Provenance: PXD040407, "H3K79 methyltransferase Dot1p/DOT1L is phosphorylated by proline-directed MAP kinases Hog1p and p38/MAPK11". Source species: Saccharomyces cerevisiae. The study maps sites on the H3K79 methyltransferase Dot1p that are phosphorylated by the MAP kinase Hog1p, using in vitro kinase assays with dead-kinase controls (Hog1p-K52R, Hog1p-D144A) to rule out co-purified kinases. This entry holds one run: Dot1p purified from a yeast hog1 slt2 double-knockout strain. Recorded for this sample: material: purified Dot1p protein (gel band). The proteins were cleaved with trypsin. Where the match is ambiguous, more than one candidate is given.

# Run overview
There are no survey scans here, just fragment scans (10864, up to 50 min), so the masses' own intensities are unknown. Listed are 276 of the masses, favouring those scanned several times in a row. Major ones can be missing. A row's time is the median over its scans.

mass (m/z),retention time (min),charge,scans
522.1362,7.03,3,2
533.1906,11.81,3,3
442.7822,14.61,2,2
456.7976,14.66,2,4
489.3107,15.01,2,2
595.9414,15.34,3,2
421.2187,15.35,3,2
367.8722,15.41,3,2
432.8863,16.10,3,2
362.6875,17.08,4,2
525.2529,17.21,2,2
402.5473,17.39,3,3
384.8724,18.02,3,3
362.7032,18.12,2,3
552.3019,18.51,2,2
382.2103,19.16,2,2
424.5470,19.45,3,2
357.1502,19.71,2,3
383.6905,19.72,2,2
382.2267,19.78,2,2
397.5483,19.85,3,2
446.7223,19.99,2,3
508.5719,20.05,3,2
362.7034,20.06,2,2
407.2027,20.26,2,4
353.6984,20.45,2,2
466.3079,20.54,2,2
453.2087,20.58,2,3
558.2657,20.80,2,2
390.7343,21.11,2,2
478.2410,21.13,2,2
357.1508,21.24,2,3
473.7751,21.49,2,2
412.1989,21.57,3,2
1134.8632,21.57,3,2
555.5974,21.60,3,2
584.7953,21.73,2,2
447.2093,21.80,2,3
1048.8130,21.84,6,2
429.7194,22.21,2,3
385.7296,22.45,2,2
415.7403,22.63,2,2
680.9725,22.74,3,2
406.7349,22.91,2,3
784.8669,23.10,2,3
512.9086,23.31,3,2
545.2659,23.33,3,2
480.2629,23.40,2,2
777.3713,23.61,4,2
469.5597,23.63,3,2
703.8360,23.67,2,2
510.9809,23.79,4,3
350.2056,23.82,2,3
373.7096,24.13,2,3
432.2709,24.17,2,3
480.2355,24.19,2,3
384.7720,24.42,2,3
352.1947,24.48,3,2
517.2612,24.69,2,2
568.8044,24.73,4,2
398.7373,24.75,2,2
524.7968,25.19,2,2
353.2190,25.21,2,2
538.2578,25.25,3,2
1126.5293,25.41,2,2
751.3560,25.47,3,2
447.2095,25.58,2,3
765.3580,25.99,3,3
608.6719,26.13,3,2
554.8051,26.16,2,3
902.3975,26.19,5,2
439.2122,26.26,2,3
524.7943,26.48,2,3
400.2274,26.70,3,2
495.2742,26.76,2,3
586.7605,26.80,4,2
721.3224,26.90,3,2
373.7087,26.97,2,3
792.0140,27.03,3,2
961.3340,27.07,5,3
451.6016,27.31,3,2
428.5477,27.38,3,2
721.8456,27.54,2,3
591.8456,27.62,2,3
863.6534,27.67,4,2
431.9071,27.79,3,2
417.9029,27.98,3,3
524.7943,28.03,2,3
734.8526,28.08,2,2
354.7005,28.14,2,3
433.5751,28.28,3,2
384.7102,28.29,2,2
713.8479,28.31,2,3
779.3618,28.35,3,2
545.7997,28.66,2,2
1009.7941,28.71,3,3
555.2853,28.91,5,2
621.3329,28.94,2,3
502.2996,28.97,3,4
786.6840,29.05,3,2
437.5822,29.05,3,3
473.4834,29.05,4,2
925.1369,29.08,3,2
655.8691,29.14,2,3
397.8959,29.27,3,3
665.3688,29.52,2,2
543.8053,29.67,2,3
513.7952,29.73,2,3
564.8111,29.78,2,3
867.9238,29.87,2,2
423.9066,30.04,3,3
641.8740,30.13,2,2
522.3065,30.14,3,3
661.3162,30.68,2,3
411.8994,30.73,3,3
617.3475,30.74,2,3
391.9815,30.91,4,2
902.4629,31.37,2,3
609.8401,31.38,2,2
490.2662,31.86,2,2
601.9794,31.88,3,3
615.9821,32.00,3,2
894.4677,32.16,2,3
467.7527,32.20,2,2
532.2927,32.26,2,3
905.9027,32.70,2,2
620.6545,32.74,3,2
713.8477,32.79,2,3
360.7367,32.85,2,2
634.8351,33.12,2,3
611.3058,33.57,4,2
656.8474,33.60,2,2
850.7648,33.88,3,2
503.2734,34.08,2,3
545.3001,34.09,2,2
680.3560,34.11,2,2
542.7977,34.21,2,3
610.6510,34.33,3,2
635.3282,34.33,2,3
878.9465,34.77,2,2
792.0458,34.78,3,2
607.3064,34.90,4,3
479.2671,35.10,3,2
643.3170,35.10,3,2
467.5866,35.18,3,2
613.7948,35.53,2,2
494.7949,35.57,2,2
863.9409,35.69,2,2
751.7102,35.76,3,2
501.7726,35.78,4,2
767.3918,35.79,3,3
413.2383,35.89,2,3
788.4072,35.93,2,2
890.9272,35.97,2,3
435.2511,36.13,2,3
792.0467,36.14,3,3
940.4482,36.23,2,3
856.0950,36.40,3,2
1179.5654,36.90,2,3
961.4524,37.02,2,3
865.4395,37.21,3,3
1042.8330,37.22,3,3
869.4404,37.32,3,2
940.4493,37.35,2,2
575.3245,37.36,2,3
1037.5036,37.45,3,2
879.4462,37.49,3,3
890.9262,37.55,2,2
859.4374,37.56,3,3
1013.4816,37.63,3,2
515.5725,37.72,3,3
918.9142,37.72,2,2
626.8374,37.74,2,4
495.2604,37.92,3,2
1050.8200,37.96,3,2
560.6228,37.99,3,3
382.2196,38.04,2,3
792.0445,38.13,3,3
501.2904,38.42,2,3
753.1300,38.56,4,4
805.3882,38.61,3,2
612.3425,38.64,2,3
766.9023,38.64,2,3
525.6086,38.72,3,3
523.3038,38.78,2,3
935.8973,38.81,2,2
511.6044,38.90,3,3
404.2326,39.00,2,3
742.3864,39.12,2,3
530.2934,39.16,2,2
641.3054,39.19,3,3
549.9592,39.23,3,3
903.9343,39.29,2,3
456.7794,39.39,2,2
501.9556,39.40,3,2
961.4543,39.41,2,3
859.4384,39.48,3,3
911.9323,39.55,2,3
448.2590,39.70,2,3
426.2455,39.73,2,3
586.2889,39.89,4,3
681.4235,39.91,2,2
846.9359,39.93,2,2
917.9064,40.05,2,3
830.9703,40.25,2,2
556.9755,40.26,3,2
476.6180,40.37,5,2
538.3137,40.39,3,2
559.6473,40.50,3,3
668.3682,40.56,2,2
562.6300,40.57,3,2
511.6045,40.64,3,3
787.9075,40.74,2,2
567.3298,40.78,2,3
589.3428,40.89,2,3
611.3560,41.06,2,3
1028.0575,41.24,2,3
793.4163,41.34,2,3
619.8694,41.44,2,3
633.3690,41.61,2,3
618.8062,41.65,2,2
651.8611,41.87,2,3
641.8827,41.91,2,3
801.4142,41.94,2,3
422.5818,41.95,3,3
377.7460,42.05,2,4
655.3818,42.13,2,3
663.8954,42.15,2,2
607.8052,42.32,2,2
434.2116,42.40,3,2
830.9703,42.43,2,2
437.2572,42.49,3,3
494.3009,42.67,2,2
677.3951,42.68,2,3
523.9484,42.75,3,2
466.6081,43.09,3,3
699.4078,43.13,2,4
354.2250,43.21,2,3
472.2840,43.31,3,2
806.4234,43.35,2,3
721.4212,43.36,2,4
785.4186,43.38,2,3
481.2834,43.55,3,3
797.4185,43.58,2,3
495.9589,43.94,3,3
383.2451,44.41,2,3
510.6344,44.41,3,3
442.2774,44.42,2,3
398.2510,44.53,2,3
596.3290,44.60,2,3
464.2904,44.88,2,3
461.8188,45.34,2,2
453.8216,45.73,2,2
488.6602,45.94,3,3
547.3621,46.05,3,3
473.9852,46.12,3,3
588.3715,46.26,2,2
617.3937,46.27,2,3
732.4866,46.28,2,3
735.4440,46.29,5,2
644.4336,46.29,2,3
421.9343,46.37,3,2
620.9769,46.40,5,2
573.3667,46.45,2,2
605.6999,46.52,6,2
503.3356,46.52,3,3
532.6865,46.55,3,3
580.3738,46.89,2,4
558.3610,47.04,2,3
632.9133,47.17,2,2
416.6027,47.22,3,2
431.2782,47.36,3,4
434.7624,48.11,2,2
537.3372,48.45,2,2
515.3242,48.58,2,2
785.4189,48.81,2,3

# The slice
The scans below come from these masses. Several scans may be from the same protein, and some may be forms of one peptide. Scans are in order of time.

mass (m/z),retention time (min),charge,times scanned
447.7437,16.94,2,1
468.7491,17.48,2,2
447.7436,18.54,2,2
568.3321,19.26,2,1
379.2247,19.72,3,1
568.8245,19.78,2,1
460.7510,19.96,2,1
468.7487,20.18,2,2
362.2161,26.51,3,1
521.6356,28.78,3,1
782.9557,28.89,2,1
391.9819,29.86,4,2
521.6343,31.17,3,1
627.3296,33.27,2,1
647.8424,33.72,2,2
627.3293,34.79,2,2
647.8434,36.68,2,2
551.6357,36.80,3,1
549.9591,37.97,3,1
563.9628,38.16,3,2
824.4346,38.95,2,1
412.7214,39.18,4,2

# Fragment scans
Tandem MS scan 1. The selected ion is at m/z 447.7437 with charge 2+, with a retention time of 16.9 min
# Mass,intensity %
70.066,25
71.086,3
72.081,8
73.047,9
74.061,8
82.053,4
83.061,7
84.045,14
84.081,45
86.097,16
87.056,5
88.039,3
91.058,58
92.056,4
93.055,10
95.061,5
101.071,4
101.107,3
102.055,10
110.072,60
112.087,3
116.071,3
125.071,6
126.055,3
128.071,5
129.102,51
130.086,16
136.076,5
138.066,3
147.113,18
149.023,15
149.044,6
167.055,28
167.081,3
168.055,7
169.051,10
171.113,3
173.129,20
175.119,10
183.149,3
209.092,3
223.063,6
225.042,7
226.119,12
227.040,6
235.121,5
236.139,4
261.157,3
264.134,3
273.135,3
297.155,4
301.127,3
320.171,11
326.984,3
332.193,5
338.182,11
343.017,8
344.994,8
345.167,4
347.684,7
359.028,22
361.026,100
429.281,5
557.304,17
Ions assigned: 70.066: imm(P) | 84.045: imm(Q-NH3) | 84.081: imm(K-NH3) | 86.097: imm(L/I) | 87.056: imm(N) | 101.071: imm(Q) | 101.107: imm(K) | 110.072: imm(H) | 129.102: y1-H2O | 130.086: y1-NH3 | 147.113: y1 | 173.129: a2 | 261.157: y2 | 297.155: internal-PQA | 320.171: b3-H2O | 332.193: y3 | 338.182: b3 | 347.684: y6^2+ | 557.304: y5
Candidate sequences:
1) SIHPQANK: confident
From: Histone-lysine N-methyltransferase, H3 lysine-79 specific (DOT1, Q04089)

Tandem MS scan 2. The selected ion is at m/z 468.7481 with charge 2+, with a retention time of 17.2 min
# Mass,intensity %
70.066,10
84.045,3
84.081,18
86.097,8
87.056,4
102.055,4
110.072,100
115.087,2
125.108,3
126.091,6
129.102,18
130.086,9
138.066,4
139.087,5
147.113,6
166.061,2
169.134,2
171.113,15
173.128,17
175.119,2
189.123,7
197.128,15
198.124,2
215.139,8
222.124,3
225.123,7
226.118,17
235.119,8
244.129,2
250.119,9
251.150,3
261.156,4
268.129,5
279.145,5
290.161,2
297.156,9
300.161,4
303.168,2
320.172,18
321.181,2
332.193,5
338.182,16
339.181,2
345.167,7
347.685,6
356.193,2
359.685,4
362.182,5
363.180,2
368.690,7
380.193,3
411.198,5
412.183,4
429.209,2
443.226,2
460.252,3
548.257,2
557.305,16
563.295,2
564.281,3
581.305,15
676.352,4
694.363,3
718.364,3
Compared with scan 1, the neutral mass is about 42.01 Da heavier. The peaks in common include scan 1's y1, y2, y3, y5 and y6^2+. Moved by the same mass: that scan's b3 to 380.193.
Ions assigned: 70.066: imm(P) | 84.045: imm(Q-NH3) | 84.081: imm(K-NH3) | 86.097: imm(L/I) | 87.056: imm(N) | 102.055: a1 | 110.072: imm(H) | 129.102: y1-H2O | 130.086: y1-NH3 | 147.113: y1 | 198.124: internal-PQ-CO | 215.139: a2 | 225.123: b2-H2O | 226.118: internal-PQ | 235.119: internal-HP | 244.129: y2-NH3 | 251.150: internal-IH | 261.156: y2 | 297.156: internal-PQA | 332.193: y3 | 347.685: y6^2+ | 362.182: b3-H2O | 363.180: internal-HPQ | 380.193: b3 | 411.198: internal-PQAN | 443.226: y4-NH3 | 460.252: y4 | 557.305: y5 | 694.363: y6
Candidate sequences:
1) [Acetyl]-SIHPQANK: fairly confident
From: Histone-lysine N-methyltransferase, H3 lysine-79 specific (DOT1, Q04089)

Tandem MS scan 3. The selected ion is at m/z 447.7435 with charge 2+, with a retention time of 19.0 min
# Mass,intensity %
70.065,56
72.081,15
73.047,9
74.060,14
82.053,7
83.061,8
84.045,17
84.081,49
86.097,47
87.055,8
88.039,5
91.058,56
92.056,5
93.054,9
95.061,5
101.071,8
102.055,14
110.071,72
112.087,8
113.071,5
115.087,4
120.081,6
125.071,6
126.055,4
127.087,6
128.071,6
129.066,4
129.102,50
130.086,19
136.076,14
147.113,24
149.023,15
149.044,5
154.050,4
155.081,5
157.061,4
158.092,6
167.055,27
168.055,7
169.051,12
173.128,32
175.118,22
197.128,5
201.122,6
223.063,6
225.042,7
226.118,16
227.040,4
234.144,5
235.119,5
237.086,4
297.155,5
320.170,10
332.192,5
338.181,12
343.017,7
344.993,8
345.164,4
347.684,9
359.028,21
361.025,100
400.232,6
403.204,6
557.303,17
Same precursor as scan 1, but 2 min later. The peaks in common include that scan's b3, y1, y3, y5 and y6^2+.
Ions assigned: 70.065: imm(P) | 84.045: imm(Q-NH3) | 84.081: imm(K-NH3) | 86.097: imm(L/I) | 87.055: imm(N) | 101.071: imm(Q) | 110.071: imm(H) | 129.102: y1-H2O | 130.086: y1-NH3 | 147.113: y1 | 173.128: a2 | 201.122: b2 | 297.155: internal-PQA | 320.170: b3-H2O | 332.192: y3 | 338.181: b3 | 347.684: y6^2+ | 557.303: y5
Candidate sequences:
1) SIHPQANK: fairly confident
From: Histone-lysine N-methyltransferase, H3 lysine-79 specific (DOT1, Q04089)

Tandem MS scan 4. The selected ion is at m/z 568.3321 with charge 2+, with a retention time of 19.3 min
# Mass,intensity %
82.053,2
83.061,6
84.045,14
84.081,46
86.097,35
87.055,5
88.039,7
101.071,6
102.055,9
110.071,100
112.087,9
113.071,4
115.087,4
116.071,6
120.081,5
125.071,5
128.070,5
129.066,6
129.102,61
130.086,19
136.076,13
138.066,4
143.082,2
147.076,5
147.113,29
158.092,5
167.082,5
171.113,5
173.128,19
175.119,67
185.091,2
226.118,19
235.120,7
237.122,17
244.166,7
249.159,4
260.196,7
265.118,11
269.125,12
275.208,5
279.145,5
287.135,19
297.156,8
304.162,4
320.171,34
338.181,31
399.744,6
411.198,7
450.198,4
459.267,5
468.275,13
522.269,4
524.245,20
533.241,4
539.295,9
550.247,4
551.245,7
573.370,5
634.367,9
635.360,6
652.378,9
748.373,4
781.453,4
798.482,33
Compared with scan 1, this peptide measures about 241.18 Da heavier. Recurring here: that scan's b3 and y1. Moved by the same mass, divided by the ion's charge: that scan's y3 to 573.370 (y5 here), y5 to 798.482 (y7 here), y6^2+ to 468.275 (y8^2+ here).
Ions assigned: 84.045: imm(Q-NH3) | 84.081: imm(K-NH3) | 86.097: imm(L/I) | 87.055: imm(N) | 101.071: imm(Q) | 110.071: imm(H) | 129.102: y1-H2O | 130.086: y1-NH3 | 147.113: y1 | 173.128: a2 | 260.196: y2 | 297.156: internal-PQA | 320.171: b3-H2O | 338.181: b3 | 399.744: y7^2+ | 411.198: internal-PQAN | 468.275: y8^2+ | 539.295: internal-PQANK | 573.370: y5 | 652.378: internal-PQANKL | 748.373: b7 | 781.453: y7-NH3 | 798.482: y7
Candidate sequences:
1) SIHPQANKLK: confident
From: Histone-lysine N-methyltransferase, H3 lysine-79 specific (DOT1, Q04089)

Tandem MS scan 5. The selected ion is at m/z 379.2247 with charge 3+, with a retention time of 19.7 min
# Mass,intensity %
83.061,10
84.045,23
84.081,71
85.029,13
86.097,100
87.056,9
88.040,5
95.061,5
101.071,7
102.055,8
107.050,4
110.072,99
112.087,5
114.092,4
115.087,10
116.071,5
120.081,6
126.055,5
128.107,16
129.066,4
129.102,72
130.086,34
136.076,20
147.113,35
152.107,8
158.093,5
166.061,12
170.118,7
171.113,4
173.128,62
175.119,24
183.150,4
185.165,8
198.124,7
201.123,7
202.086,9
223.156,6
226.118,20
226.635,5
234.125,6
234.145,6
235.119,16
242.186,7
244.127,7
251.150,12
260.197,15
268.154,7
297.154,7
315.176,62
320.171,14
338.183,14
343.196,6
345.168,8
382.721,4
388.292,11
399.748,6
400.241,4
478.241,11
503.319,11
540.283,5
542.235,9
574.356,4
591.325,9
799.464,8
The same neutral mass as scan 4, in a different charge state and at about the same time. Recurring here: that scan's b3, y1, y2 and y7^2+.
Ions assigned: 84.045: imm(Q-NH3) | 84.081: imm(K-NH3) | 86.097: imm(L/I) | 87.056: imm(N) | 101.071: imm(Q) | 110.072: imm(H) | 129.102: y1-H2O | 130.086: y1-NH3 | 147.113: y1 | 173.128: a2 | 201.123: b2 | 242.186: y2-H2O | 260.197: y2 | 297.154: internal-PQA | 320.171: b3-H2O | 338.183: b3 | 388.292: y3 | 399.748: y7^2+
Candidate sequences:
1) SIHPQANKLK: confident
From: Histone-lysine N-methyltransferase, H3 lysine-79 specific (DOT1, Q04089)

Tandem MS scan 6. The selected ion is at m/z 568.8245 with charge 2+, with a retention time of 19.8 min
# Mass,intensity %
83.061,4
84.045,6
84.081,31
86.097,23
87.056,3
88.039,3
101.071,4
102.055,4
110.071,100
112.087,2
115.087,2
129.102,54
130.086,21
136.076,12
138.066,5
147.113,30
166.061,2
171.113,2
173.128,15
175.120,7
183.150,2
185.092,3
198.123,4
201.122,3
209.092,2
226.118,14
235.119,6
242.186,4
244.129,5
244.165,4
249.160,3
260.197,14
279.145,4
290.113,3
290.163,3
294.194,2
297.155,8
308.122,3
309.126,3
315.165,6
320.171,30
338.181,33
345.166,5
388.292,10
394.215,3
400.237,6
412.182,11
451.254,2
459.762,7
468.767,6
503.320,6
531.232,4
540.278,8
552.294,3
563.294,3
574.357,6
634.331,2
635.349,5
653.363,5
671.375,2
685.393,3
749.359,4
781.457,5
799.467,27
Relative to scan 5, this peptide measures about 0.98 Da heavier. Shared peaks include that scan's b2, b3, y1, y2 and y3. Moved by the same mass, divided by the ion's charge: that scan's y7^2+ to 400.237.
Ions assigned: 84.045: imm(Q-NH3) | 84.081: imm(K-NH3) | 86.097: imm(L/I) | 101.071: imm(Q) | 110.071: imm(H) | 129.102: y1-H2O | 130.086: y1-NH3 | 147.113: y1 | 173.128: a2 | 198.123: internal-PQ-CO | 201.122: b2 | 226.118: internal-PQ | 235.119: internal-HP | 242.186: y2-H2O | 244.129: internal-N[Deamidated]K | 260.197: y2 | 297.155: internal-PQA | 315.165: internal-AN[Deamidated]K | 320.171: b3-H2O | 338.181: b3 | 388.292: y3 | 400.237: y7^2+ | 412.182: internal-PQAN[Deamidated] | 468.767: y8^2+ | 503.320: y4 | 540.278: internal-PQAN[Deamidated]K | 563.294: b5 | 574.357: y5 | 634.331: b6 | 653.363: internal-PQAN[Deamidated]KL | 685.393: y6-NH3 | 749.359: b7 | 799.467: y7
Candidate sequences:
1) SIHPQAN[Deamidated]KLK: confident
From: Histone-lysine N-methyltransferase, H3 lysine-79 specific (DOT1, Q04089)

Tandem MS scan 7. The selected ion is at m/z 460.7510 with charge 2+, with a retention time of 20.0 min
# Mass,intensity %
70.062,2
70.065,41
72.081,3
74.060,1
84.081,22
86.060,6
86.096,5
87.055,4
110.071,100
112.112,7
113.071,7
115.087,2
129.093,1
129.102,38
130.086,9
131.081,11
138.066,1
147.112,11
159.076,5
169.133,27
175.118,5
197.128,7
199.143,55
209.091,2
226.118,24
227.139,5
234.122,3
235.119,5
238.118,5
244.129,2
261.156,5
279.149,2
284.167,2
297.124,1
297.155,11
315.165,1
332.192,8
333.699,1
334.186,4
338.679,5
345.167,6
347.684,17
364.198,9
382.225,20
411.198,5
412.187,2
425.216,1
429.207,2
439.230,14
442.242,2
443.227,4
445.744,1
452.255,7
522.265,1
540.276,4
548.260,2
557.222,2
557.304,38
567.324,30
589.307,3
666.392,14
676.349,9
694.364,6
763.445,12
Against scan 1, this peptide measures about 26.01 Da heavier. Shared peaks include that scan's y1, y2, y3, y5 and y6^2+. Shifted by that mass: that scan's b3 to 364.198.
Ions assigned: 70.065: imm(P) | 84.081: imm(K-NH3) | 86.060: a1 | 86.096: imm(L/I) | 87.055: imm(N) | 110.071: imm(H) | 129.102: y1-H2O | 130.086: y1-NH3 | 147.112: y1 | 199.143: a2 | 226.118: internal-PQ | 227.139: b2 | 235.119: internal-HP | 244.129: y2-NH3 | 261.156: y2 | 297.155: internal-PQA | 315.165: y3-NH3 | 332.192: y3 | 347.684: y6^2+ | 364.198: b3 | 411.198: internal-PQAN | 442.242: y4-H2O | 443.227: y4-NH3 | 540.276: y5-NH3 | 557.304: y5 | 589.307: b5 | 694.364: y6
Candidate sequences:
1) [Delta:H(2)C(2)]-SIHPQANK: fairly confident
From: Histone-lysine N-methyltransferase, H3 lysine-79 specific (DOT1, Q04089)

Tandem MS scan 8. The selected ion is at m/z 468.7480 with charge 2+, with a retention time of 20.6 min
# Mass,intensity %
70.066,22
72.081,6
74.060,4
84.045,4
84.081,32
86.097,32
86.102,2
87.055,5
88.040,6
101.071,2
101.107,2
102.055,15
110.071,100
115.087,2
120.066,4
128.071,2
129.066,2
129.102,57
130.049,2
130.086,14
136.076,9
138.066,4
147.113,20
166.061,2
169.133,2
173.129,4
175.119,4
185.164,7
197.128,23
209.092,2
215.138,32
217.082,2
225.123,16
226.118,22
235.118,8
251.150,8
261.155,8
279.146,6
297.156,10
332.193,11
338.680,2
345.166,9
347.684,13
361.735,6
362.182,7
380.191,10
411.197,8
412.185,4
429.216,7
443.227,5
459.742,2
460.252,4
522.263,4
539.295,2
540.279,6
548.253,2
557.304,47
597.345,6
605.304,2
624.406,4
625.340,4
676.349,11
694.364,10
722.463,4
Same precursor as scan 2, but 3 min later. The peaks in common include scan 2's b3, y1, y2, y3, y4, y5, y6 and y6^2+.
Ions assigned: 70.066: imm(P) | 84.045: imm(Q-NH3) | 84.081: imm(K-NH3) | 86.097: imm(L/I) | 87.055: imm(N) | 101.071: imm(Q) | 101.107: imm(K) | 102.055: a1 | 110.071: imm(H) | 129.102: y1-H2O | 130.049: b1 | 130.086: y1-NH3 | 147.113: y1 | 215.138: a2 | 225.123: b2-H2O | 226.118: internal-PQ | 235.118: internal-HP | 251.150: internal-IH | 261.155: y2 | 297.156: internal-PQA | 332.193: y3 | 347.684: y6^2+ | 362.182: b3-H2O | 380.191: b3 | 411.197: internal-PQAN | 443.227: y4-NH3 | 459.742: prec-H2O^2+ | 460.252: y4 | 540.279: y5-NH3 | 557.304: y5 | 605.304: b5 | 676.349: b6 | 694.364: y6
Candidate sequences:
1) [Acetyl]-SIHPQANK: fairly confident
From: Histone-lysine N-methyltransferase, H3 lysine-79 specific (DOT1, Q04089)

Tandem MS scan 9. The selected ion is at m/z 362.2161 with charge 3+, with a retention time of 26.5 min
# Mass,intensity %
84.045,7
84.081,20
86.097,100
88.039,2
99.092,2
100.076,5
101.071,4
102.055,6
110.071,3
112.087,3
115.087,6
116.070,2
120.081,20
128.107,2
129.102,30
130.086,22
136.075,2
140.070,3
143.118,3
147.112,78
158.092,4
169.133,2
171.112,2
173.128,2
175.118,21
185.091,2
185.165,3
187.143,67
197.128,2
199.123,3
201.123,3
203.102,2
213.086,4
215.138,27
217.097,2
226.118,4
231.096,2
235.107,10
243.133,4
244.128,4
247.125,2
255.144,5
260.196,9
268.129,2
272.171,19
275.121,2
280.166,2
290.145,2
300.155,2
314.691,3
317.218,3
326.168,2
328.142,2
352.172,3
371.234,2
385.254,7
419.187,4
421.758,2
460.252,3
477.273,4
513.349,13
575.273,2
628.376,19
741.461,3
Ions assigned: 84.045: imm(E-H2O) | 84.081: imm(K-NH3) | 86.097: imm(L/I) | 88.039: imm(D) | 102.055: imm(E) | 112.087: imm(R-NH3) | 158.092: y1-NH3 | 175.118: y1 | 215.138: a2 | 243.133: b2 | 255.144: y2-NH3 | 272.171: y2 | 314.691: y5^2+ | 326.168: b3-H2O | 371.234: y6^2+ | 385.254: y3 | 421.758: y7^2+ | 477.273: y8-H2O^2+ | 513.349: y4 | 628.376: y5 | 741.461: y6
Candidate sequences:
1) LETIDKIPR: confident
From: Histone-lysine N-methyltransferase, H3 lysine-79 specific (DOT1, Q04089)

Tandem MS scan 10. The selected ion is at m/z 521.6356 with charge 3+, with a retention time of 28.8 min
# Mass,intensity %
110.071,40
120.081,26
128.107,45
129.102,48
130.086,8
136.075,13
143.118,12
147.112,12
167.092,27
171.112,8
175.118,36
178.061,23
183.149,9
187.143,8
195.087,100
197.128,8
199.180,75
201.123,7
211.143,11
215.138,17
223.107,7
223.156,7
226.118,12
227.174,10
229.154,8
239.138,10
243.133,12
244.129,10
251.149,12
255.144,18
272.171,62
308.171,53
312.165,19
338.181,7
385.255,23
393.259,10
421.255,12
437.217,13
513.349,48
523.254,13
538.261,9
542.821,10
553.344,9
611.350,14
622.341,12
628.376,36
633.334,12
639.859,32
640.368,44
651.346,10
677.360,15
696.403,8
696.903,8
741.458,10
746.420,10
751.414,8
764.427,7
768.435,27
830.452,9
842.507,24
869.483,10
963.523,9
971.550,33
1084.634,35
Compared with scan 9, this peptide measures about 478.26 Da heavier. Shared peaks include that scan's y1, y2, y3, y4, y5 and y6.
Ions assigned: 110.071: imm(H) | 175.118: y1 | 199.180: a2 | 227.174: b2 | 255.144: y2-NH3 | 272.171: y2 | 385.255: y3 | 513.349: y4 | 542.821: y9^2+ | 611.350: y10^2+ | 628.376: y5 | 741.458: y6 | 842.507: y7 | 971.550: y8 | 1084.634: y9
Candidate sequences:
1) IIDHLETIDKIPR: confident
From: Histone-lysine N-methyltransferase, H3 lysine-79 specific (DOT1, Q04089)

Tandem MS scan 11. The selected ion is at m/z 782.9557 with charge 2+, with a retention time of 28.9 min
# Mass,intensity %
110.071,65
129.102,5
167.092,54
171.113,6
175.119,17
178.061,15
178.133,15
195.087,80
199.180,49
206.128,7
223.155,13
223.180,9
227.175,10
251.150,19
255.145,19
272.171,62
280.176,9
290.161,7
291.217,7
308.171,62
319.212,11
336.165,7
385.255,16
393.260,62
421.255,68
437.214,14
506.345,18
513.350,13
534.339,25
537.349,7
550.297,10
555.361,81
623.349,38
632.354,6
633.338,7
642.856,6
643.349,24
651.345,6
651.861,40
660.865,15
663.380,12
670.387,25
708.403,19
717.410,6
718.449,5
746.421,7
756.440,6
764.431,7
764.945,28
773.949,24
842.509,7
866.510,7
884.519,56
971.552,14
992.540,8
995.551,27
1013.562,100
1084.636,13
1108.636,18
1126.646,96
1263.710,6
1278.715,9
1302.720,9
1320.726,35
Ions assigned: 110.071: imm(H) | 175.119: y1 | 199.180: a2 | 227.175: b2 | 255.145: y2-NH3 | 272.171: y2 | 385.255: y3 | 513.350: y4 | 842.509: y7 | 971.552: y8 | 1084.636: y9
Candidate sequences:
1) IIDHLETIDKIPR via the M+2 peak: fairly confident
From: Histone-lysine N-methyltransferase, H3 lysine-79 specific (DOT1, Q04089)

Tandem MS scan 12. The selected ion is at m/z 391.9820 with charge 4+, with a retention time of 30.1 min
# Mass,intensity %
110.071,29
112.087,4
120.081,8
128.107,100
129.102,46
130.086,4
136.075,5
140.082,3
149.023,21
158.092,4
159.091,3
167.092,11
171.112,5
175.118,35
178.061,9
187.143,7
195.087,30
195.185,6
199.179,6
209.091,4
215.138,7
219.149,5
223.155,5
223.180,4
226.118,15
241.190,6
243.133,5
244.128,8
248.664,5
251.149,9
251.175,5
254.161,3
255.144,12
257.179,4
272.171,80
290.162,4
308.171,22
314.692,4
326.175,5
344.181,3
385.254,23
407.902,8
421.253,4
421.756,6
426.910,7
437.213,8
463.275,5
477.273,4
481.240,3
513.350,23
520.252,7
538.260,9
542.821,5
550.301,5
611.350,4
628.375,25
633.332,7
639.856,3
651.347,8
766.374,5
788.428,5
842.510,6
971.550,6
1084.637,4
Ions assigned: 110.071: imm(H) | 112.087: imm(R-NH3) | 158.092: y1-NH3 | 175.118: y1 | 199.179: a2 | 248.664: y4-NH3^2+ | 254.161: y2-H2O | 255.144: y2-NH3 | 257.179: y4^2+ | 272.171: y2 | 314.692: y5^2+ | 344.181: internal-LET | 385.254: y3 | 407.902: y10^3+ | 421.756: y7^2+ | 477.273: y8-H2O^2+ | 481.240: internal-HLET | 513.350: y4 | 542.821: y9^2+ | 611.350: y10^2+ | 628.375: y5 | 842.510: y7 | 971.550: y8 | 1084.637: y9
Candidate sequences:
1) IIDHLETIDKIPR via the M+2 peak: fairly confident
From: Histone-lysine N-methyltransferase, H3 lysine-79 specific (DOT1, Q04089)

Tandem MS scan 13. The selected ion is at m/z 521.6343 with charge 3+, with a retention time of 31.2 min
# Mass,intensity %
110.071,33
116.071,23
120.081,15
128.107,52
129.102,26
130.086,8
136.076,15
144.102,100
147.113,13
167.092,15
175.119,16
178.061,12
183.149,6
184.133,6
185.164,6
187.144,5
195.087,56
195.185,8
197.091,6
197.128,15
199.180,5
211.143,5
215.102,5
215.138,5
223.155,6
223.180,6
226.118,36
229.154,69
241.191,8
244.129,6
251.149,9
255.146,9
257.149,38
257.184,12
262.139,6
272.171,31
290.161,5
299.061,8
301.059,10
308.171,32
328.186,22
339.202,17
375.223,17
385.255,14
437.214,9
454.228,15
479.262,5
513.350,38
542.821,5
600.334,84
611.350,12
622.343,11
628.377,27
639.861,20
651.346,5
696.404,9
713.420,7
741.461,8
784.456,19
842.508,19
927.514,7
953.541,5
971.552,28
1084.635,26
The same precursor as scan 10, but 2 min later. Recurring here: that scan's y4, y5, y6, y7, y8, y9, y9^2+ and y10^2+.
Ions assigned: 110.071: imm(H) | 175.119: y1 | 199.180: a2 | 255.146: y2-NH3 | 272.171: y2 | 385.255: y3 | 479.262: b4 | 513.350: y4 | 542.821: y9^2+ | 611.350: y10^2+ | 628.377: y5 | 741.461: y6 | 842.508: y7 | 953.541: y8-H2O | 971.552: y8 | 1084.635: y9
Candidate sequences:
1) IIDHLETIDKIPR: confident
From: Histone-lysine N-methyltransferase, H3 lysine-79 specific (DOT1, Q04089)

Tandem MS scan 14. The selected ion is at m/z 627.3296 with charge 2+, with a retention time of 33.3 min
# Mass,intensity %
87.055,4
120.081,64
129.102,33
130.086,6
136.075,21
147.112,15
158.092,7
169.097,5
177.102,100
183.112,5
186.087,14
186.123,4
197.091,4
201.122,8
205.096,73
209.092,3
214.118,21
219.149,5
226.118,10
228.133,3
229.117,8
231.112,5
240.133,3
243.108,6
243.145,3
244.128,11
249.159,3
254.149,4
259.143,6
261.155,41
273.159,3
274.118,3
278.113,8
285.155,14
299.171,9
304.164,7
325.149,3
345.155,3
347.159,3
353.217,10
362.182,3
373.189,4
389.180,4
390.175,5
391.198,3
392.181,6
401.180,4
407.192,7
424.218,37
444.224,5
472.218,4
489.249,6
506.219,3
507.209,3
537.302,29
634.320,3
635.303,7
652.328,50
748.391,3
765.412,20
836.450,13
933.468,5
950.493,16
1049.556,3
Ions assigned: 87.055: imm(N) | 120.081: imm(F) | 129.102: y1-H2O | 130.086: y1-NH3 | 136.075: imm(Y) | 147.112: y1 | 158.092: internal-NA-CO | 177.102: a2 | 186.087: internal-NA | 186.123: internal-VN-CO | 201.122: internal-IN[Deamidated]-CO | 205.096: b2 | 214.118: internal-VN | 229.117: internal-IN[Deamidated] | 243.145: y2-H2O | 244.128: y2-NH3 | 261.155: y2 | 278.113: internal-YN | 285.155: internal-VNA | 299.171: internal-NAI | 304.164: b3 | 391.198: internal-LYN | 392.181: internal-N[Deamidated]LY | 401.180: b4-NH3 | 407.192: y3-NH3 | 424.218: y3 | 472.218: b5-NH3 | 489.249: b5 | 537.302: y4 | 635.303: y5-NH3 | 652.328: y5 | 748.391: y6-NH3 | 765.412: y6 | 836.450: y7 | 933.468: y8-NH3 | 950.493: y8 | 1049.556: y9
Candidate sequences:
1) GFVNAIN[Deamidated]LYNK: confident
From: Histone-lysine N-methyltransferase, H3 lysine-79 specific (DOT1, Q04089)

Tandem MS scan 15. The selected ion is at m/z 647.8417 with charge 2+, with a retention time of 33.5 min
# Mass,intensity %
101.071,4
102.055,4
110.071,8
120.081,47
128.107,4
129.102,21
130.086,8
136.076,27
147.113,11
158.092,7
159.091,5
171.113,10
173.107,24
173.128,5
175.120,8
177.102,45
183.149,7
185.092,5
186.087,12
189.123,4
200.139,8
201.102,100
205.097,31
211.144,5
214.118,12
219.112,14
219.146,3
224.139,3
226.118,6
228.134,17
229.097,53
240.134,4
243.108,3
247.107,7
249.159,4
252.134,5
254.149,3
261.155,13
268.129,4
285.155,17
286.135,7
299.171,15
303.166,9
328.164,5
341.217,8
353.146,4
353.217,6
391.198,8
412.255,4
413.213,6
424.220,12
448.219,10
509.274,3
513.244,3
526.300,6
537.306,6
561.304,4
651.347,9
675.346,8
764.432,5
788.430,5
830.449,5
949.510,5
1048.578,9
Compared with scan 14, the neutral mass is about 41.02 Da heavier. The peaks in common include that scan's y1, y2, y3 and y4.
Ions assigned: 120.081: imm(F) | 129.102: y1-H2O | 130.086: y1-NH3 | 136.076: imm(Y) | 147.113: y1 | 219.112: a2 | 229.097: b2-H2O | 247.107: b2 | 261.155: y2 | 285.155: internal-VNA | 299.171: internal-NAI | 328.164: b3-H2O | 341.217: internal-INL | 391.198: internal-NLY | 412.255: internal-AINL | 413.213: internal-NAIN | 424.220: y3 | 513.244: b5-H2O | 537.306: y4 | 651.347: y5 | 764.432: y6 | 949.510: y8 | 1048.578: y9
Candidate sequences:
1) [Acetyl]-GFVNAINLYNK: leaning
From: Histone-lysine N-methyltransferase, H3 lysine-79 specific (DOT1, Q04089), if the peptide is right

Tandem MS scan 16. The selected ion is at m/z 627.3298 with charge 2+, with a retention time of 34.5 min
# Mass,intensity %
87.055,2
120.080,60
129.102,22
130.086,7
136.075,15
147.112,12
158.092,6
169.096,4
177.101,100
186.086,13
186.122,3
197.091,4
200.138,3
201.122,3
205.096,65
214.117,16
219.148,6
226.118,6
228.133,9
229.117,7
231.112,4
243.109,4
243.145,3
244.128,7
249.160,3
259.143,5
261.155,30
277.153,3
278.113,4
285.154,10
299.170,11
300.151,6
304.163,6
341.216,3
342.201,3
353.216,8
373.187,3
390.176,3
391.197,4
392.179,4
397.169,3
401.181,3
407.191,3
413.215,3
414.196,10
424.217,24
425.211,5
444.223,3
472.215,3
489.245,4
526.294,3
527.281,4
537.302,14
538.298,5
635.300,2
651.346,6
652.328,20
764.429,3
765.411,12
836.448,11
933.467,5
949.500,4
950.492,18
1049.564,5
Same precursor as scan 14. Recurring here: scan 14's y2, y3, y4, y5, y6, y7, y8 and y9.
Ions assigned: 87.055: imm(N) | 120.080: imm(F) | 129.102: y1-H2O | 130.086: y1-NH3 | 136.075: imm(Y) | 147.112: y1 | 158.092: internal-NA-CO | 177.101: a2 | 186.086: internal-NA | 186.122: internal-VN-CO | 201.122: internal-IN[Deamidated]-CO | 205.096: b2 | 214.117: internal-VN | 229.117: internal-IN[Deamidated] | 243.145: y2-H2O | 244.128: y2-NH3 | 249.160: internal-LY-CO | 261.155: y2 | 277.153: internal-LY | 278.113: internal-YN | 285.154: internal-VNA | 299.170: internal-NAI | 304.163: b3 | 342.201: internal-IN[Deamidated]L | 391.197: internal-LYN | 392.179: internal-N[Deamidated]LY | 401.181: b4-NH3 | 407.191: y3-NH3 | 414.196: internal-NAIN[Deamidated] | 424.217: y3 | 472.215: b5-NH3 | 489.245: b5 | 537.302: y4 | 635.300: y5-NH3 | 652.328: y5 | 765.411: y6 | 836.448: y7 | 933.467: y8-NH3 | 950.492: y8 | 1049.564: y9
Candidate sequences:
1) GFVNAIN[Deamidated]LYNK: confident
From: Histone-lysine N-methyltransferase, H3 lysine-79 specific (DOT1, Q04089)

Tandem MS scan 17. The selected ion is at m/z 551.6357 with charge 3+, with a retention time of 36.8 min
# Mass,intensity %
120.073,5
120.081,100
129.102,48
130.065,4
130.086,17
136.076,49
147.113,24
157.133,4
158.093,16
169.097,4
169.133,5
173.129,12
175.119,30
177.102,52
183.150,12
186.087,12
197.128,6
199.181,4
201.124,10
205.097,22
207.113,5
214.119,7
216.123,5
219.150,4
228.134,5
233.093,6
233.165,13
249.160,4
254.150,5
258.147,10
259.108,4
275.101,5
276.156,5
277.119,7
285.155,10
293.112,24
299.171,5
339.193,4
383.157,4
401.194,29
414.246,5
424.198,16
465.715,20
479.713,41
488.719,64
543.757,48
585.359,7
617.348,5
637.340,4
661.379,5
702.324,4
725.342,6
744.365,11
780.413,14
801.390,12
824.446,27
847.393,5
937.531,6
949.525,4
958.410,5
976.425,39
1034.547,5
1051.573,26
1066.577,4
Ions assigned: 120.081: imm(F) | 136.076: imm(Y) | 158.093: y1-NH3 | 175.119: y1 | 177.102: a2 | 205.097: b2 | 285.155: internal-VNA | 299.171: internal-NAI | 661.379: y5 | 824.446: y6 | 937.531: y7 | 1034.547: y8-NH3 | 1051.573: y8
Candidate sequences:
1) GFVNAINLYNKMIR: fairly confident
From: Histone-lysine N-methyltransferase, H3 lysine-79 specific (DOT1, Q04089)

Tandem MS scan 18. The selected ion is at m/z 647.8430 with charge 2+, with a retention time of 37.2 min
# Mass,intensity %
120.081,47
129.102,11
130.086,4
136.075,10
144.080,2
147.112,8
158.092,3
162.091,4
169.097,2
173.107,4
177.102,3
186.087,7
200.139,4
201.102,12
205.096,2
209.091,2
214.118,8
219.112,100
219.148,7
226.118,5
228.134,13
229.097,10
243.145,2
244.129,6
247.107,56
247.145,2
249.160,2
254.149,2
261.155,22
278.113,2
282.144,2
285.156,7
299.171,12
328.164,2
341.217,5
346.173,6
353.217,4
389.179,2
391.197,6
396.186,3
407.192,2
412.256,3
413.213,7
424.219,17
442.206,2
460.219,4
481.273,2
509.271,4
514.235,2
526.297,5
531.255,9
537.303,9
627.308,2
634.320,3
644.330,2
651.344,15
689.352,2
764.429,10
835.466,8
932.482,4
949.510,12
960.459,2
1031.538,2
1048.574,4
Relative to scan 16, the neutral mass is about 41.03 Da heavier. Shared peaks include that scan's y1, y2, y3 and y4.
Ions assigned: 120.081: imm(F) | 129.102: y1-H2O | 130.086: y1-NH3 | 136.075: imm(Y) | 147.112: y1 | 158.092: internal-NA-CO | 186.087: internal-NA | 200.139: internal-IN-CO | 214.118: internal-VN | 219.112: a2 | 219.148: internal-FV-CO | 228.134: internal-IN | 229.097: b2-H2O | 243.145: y2-H2O | 244.129: y2-NH3 | 247.107: b2 | 247.145: internal-FV | 261.155: y2 | 278.113: internal-YN | 285.156: internal-VNA | 299.171: internal-NAI | 328.164: b3-H2O | 341.217: internal-INL | 346.173: b3 | 391.197: internal-NLY | 407.192: y3-NH3 | 412.256: internal-AINL | 413.213: internal-NAIN | 424.219: y3 | 442.206: b4-H2O | 460.219: b4 | 531.255: b5 | 537.303: y4 | 627.308: b6-NH3 | 634.320: y5-NH3 | 651.344: y5 | 764.429: y6 | 835.466: y7 | 932.482: y8-NH3 | 949.510: y8 | 1048.574: y9
Candidate sequences:
1) [Acetyl]-GFVNAINLYNK: leaning
From: Histone-lysine N-methyltransferase, H3 lysine-79 specific (DOT1, Q04089), if the peptide is right

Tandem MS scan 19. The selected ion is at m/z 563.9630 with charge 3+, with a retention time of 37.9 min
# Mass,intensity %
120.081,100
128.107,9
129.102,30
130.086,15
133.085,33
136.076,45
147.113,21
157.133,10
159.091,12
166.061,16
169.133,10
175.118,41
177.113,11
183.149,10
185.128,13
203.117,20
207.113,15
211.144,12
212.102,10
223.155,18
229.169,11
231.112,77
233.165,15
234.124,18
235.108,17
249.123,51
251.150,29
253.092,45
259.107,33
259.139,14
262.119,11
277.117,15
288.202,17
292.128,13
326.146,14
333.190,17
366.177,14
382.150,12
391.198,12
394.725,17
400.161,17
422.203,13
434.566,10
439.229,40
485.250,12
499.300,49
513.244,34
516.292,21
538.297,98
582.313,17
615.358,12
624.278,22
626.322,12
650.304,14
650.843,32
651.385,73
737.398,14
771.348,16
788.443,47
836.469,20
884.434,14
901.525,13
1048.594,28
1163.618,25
Ions assigned: 120.081: imm(F) | 136.076: imm(Y) | 175.118: y1 | 223.155: internal-IH-CO | 249.123: a2 | 251.150: internal-IH | 253.092: internal-HD | 259.107: b2-H2O | 259.139: y2-NH3 | 277.117: b2 | 366.177: internal-IHD | 394.725: y6^2+ | 400.161: internal-HDF | 422.203: y3-NH3 | 439.229: y3 | 513.244: internal-FIHD | 516.292: y8-NH3^2+ | 538.297: y4 | 582.313: y9^2+ | 624.278: b5-H2O | 626.322: b10^2+ | 650.843: y10^2+ | 651.385: y5 | 771.348: b6-H2O | 788.443: y6 | 884.434: b7-H2O | 901.525: y7 | 1048.594: y8 | 1163.618: y9
Candidate sequences:
1) [Acetyl]-SFIHDFLHIVYTR: fairly confident
From: Histone-lysine N-methyltransferase, H3 lysine-79 specific (DOT1, Q04089)

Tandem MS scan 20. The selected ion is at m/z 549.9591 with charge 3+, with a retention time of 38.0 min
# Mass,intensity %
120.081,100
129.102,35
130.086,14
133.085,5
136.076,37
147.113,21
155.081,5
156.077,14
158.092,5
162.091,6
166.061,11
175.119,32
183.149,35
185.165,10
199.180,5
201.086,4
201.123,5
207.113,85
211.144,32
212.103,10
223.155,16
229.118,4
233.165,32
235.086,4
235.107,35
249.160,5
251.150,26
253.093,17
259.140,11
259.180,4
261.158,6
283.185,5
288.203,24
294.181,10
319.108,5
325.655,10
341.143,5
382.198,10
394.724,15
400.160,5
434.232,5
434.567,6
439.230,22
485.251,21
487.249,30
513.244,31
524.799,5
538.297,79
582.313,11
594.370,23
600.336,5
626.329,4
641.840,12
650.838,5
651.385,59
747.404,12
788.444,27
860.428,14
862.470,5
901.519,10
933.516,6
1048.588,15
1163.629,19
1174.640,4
Relative to scan 19, this peptide measures about 42.01 Da lighter. Recurring here: scan 19's y5, y6, y6^2+, y7, y8, y9, y9^2+ and y10^2+. Moved by the same mass: scan 19's b2 to 235.107.
Ions assigned: 120.081: imm(F) | 136.076: imm(Y) | 158.092: y1-NH3 | 175.119: y1 | 207.113: a2 | 223.155: internal-IH-CO | 233.165: internal-FI-CO | 235.107: b2 | 251.150: internal-IH | 253.093: internal-HD | 259.140: y2-NH3 | 261.158: internal-FI | 394.724: y6^2+ | 400.160: internal-HDF | 434.232: y10^3+ | 434.567: y10^3+ iso1 | 439.230: y3 | 485.251: b4 | 513.244: internal-FIHD | 524.799: y8^2+ | 538.297: y4 | 582.313: y9^2+ | 641.840: y10-H2O^2+ | 650.838: y10^2+ | 651.385: y5 | 788.444: y6 | 860.428: b7 | 901.519: y7 | 1048.588: y8 | 1163.629: y9
Candidate sequences:
1) SFIHDFLHIVYTR: confident
From: Histone-lysine N-methyltransferase, H3 lysine-79 specific (DOT1, Q04089)

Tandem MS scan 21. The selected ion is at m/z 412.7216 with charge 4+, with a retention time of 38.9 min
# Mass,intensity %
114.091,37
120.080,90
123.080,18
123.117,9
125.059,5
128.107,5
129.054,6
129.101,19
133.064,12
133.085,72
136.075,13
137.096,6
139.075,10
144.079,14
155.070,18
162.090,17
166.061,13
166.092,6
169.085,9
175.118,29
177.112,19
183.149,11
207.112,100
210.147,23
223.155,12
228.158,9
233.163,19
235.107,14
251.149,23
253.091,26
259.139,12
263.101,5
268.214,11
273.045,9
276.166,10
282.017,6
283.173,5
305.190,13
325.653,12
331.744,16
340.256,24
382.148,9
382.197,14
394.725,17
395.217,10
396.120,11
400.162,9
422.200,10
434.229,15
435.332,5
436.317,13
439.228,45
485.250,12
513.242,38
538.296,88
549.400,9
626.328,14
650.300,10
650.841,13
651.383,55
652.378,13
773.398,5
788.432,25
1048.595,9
Same neutral mass as scan 20, in a different charge state. Shared peaks include that scan's y3, y4, y5, y6, y6^2+, y8, y10^2+ and y10^3+.
Ions assigned: 120.080: imm(F) | 136.075: imm(Y) | 175.118: y1 | 207.112: a2 | 223.155: internal-IH-CO | 235.107: b2 | 251.149: internal-IH | 253.091: internal-HD | 259.139: y2-NH3 | 263.101: internal-DF | 276.166: y2 | 394.725: y6^2+ | 400.162: internal-HDF | 422.200: y3-NH3 | 434.229: y10^3+ | 439.228: y3 | 485.250: b4 | 513.242: internal-FIHD | 538.296: y4 | 650.841: y10^2+ | 651.383: y5 | 788.432: y6 | 1048.595: y8
Candidate sequences:
1) SFIHDFLHIVYTR: confident
From: Histone-lysine N-methyltransferase, H3 lysine-79 specific (DOT1, Q04089)

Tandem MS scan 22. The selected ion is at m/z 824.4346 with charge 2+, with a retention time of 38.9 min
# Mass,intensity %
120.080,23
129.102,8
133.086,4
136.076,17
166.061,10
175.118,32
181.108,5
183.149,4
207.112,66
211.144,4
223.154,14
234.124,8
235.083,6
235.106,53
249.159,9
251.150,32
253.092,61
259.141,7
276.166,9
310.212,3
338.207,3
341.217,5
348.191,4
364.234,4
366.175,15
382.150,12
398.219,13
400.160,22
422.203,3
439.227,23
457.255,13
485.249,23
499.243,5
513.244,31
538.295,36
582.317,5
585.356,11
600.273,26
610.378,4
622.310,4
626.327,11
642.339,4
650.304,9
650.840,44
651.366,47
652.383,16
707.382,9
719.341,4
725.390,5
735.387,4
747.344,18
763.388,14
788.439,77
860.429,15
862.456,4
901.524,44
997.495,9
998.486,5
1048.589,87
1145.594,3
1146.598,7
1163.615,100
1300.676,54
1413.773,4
Same neutral mass as scan 20, at another charge. Shared peaks include scan 20's y3, y4, y6, y7, y8, y9, y9^2+ and y10^2+.
Ions assigned: 120.080: imm(F) | 136.076: imm(Y) | 175.118: y1 | 207.112: a2 | 223.154: internal-IH-CO | 235.106: b2 | 251.150: internal-IH | 253.092: internal-HD | 259.141: y2-NH3 | 276.166: y2 | 348.191: b3 | 364.234: internal-LHI | 366.175: internal-IHD | 398.219: internal-FIH | 400.160: internal-HDF | 422.203: y3-NH3 | 439.227: y3 | 457.255: a4 | 485.249: b4 | 499.243: b8^2+ | 513.244: internal-FIHD | 538.295: y4 | 582.317: y9^2+ | 600.273: b5 | 650.840: y10^2+ | 707.382: y11^2+ | 747.344: b6 | 788.439: y6 | 860.429: b7 | 901.524: y7 | 1048.589: y8 | 1146.598: y9-NH3 | 1163.615: y9 | 1300.676: y10
Candidate sequences:
1) SFIHDFLHIVYTR: confident
From: Histone-lysine N-methyltransferase, H3 lysine-79 specific (DOT1, Q04089)

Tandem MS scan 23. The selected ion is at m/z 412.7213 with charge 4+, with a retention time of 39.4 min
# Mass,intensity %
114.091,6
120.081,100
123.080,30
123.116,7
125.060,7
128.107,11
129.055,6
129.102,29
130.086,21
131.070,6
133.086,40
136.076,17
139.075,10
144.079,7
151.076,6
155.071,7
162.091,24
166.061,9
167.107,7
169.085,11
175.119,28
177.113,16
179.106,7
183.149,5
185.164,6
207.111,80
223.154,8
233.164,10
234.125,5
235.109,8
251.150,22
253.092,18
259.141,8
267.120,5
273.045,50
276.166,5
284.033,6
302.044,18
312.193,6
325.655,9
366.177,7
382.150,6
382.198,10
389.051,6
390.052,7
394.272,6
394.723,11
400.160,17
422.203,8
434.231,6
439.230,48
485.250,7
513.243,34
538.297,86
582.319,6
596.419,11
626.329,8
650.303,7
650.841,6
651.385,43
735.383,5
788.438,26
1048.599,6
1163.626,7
Same neutral mass as scan 20, in a different charge state. Recurring here: that scan's y5, y6, y6^2+, y8, y9, y9^2+, y10^2+ and y10^3+.
Ions assigned: 120.081: imm(F) | 136.076: imm(Y) | 175.119: y1 | 207.111: a2 | 223.154: internal-IH-CO | 234.125: b4-H2O^2+ | 235.109: b2 | 251.150: internal-IH | 253.092: internal-HD | 259.141: y2-NH3 | 276.166: y2 | 366.177: internal-IHD | 394.723: y6^2+ | 400.160: internal-HDF | 422.203: y3-NH3 | 434.231: y10^3+ | 439.230: y3 | 485.250: b4 | 513.243: internal-FIHD | 538.297: y4 | 582.319: y9^2+ | 650.841: y10^2+ | 651.385: y5 | 788.438: y6 | 1048.599: y8 | 1163.626: y9
Candidate sequences:
1) SFIHDFLHIVYTR: confident
From: Histone-lysine N-methyltransferase, H3 lysine-79 specific (DOT1, Q04089)

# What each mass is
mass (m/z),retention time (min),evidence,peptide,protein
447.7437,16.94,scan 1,SIHPQANK,DOT1
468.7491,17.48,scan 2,[Acetyl]-SIHPQANK,DOT1
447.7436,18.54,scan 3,SIHPQANK,DOT1
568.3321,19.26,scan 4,SIHPQANKLK,DOT1
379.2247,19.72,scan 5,SIHPQANKLK,DOT1
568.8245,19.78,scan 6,SIHPQAN[Deamidated]KLK,DOT1
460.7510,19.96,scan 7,[Delta:H(2)C(2)]-SIHPQANK,DOT1
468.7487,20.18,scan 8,[Acetyl]-SIHPQANK,DOT1
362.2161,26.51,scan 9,LETIDKIPR,DOT1
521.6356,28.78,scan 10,IIDHLETIDKIPR,DOT1
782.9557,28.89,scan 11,IIDHLETIDKIPR via the M+2 peak,DOT1
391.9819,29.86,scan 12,IIDHLETIDKIPR via the M+2 peak,DOT1
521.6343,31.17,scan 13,IIDHLETIDKIPR,DOT1
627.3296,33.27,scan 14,GFVNAIN[Deamidated]LYNK,DOT1
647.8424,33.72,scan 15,[Acetyl]-GFVNAINLYNK (uncertain),"DOT1, if the peptide is right"
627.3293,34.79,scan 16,GFVNAIN[Deamidated]LYNK,DOT1
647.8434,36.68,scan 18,[Acetyl]-GFVNAINLYNK (uncertain),"DOT1, if the peptide is right"
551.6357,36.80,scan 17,GFVNAINLYNKMIR,DOT1
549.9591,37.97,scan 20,SFIHDFLHIVYTR,DOT1
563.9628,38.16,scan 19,[Acetyl]-SFIHDFLHIVYTR,DOT1
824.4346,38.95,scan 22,SFIHDFLHIVYTR,DOT1
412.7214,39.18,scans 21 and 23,SFIHDFLHIVYTR,DOT1

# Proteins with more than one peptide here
- Scans 1, 2, 3, 4, 5, 6, 7, 8, 9, 10, 11, 12, 13, 14, 16, 17, 19, 20, 21, 22 and 23: 7 peptides of Histone-lysine N-methyltransferase, H3 lysine-79 specific (DOT1, Q04089). These scans cover residues 307-320 and 327-362 of its 582 residues. Scans 15 and 18 may belong here too.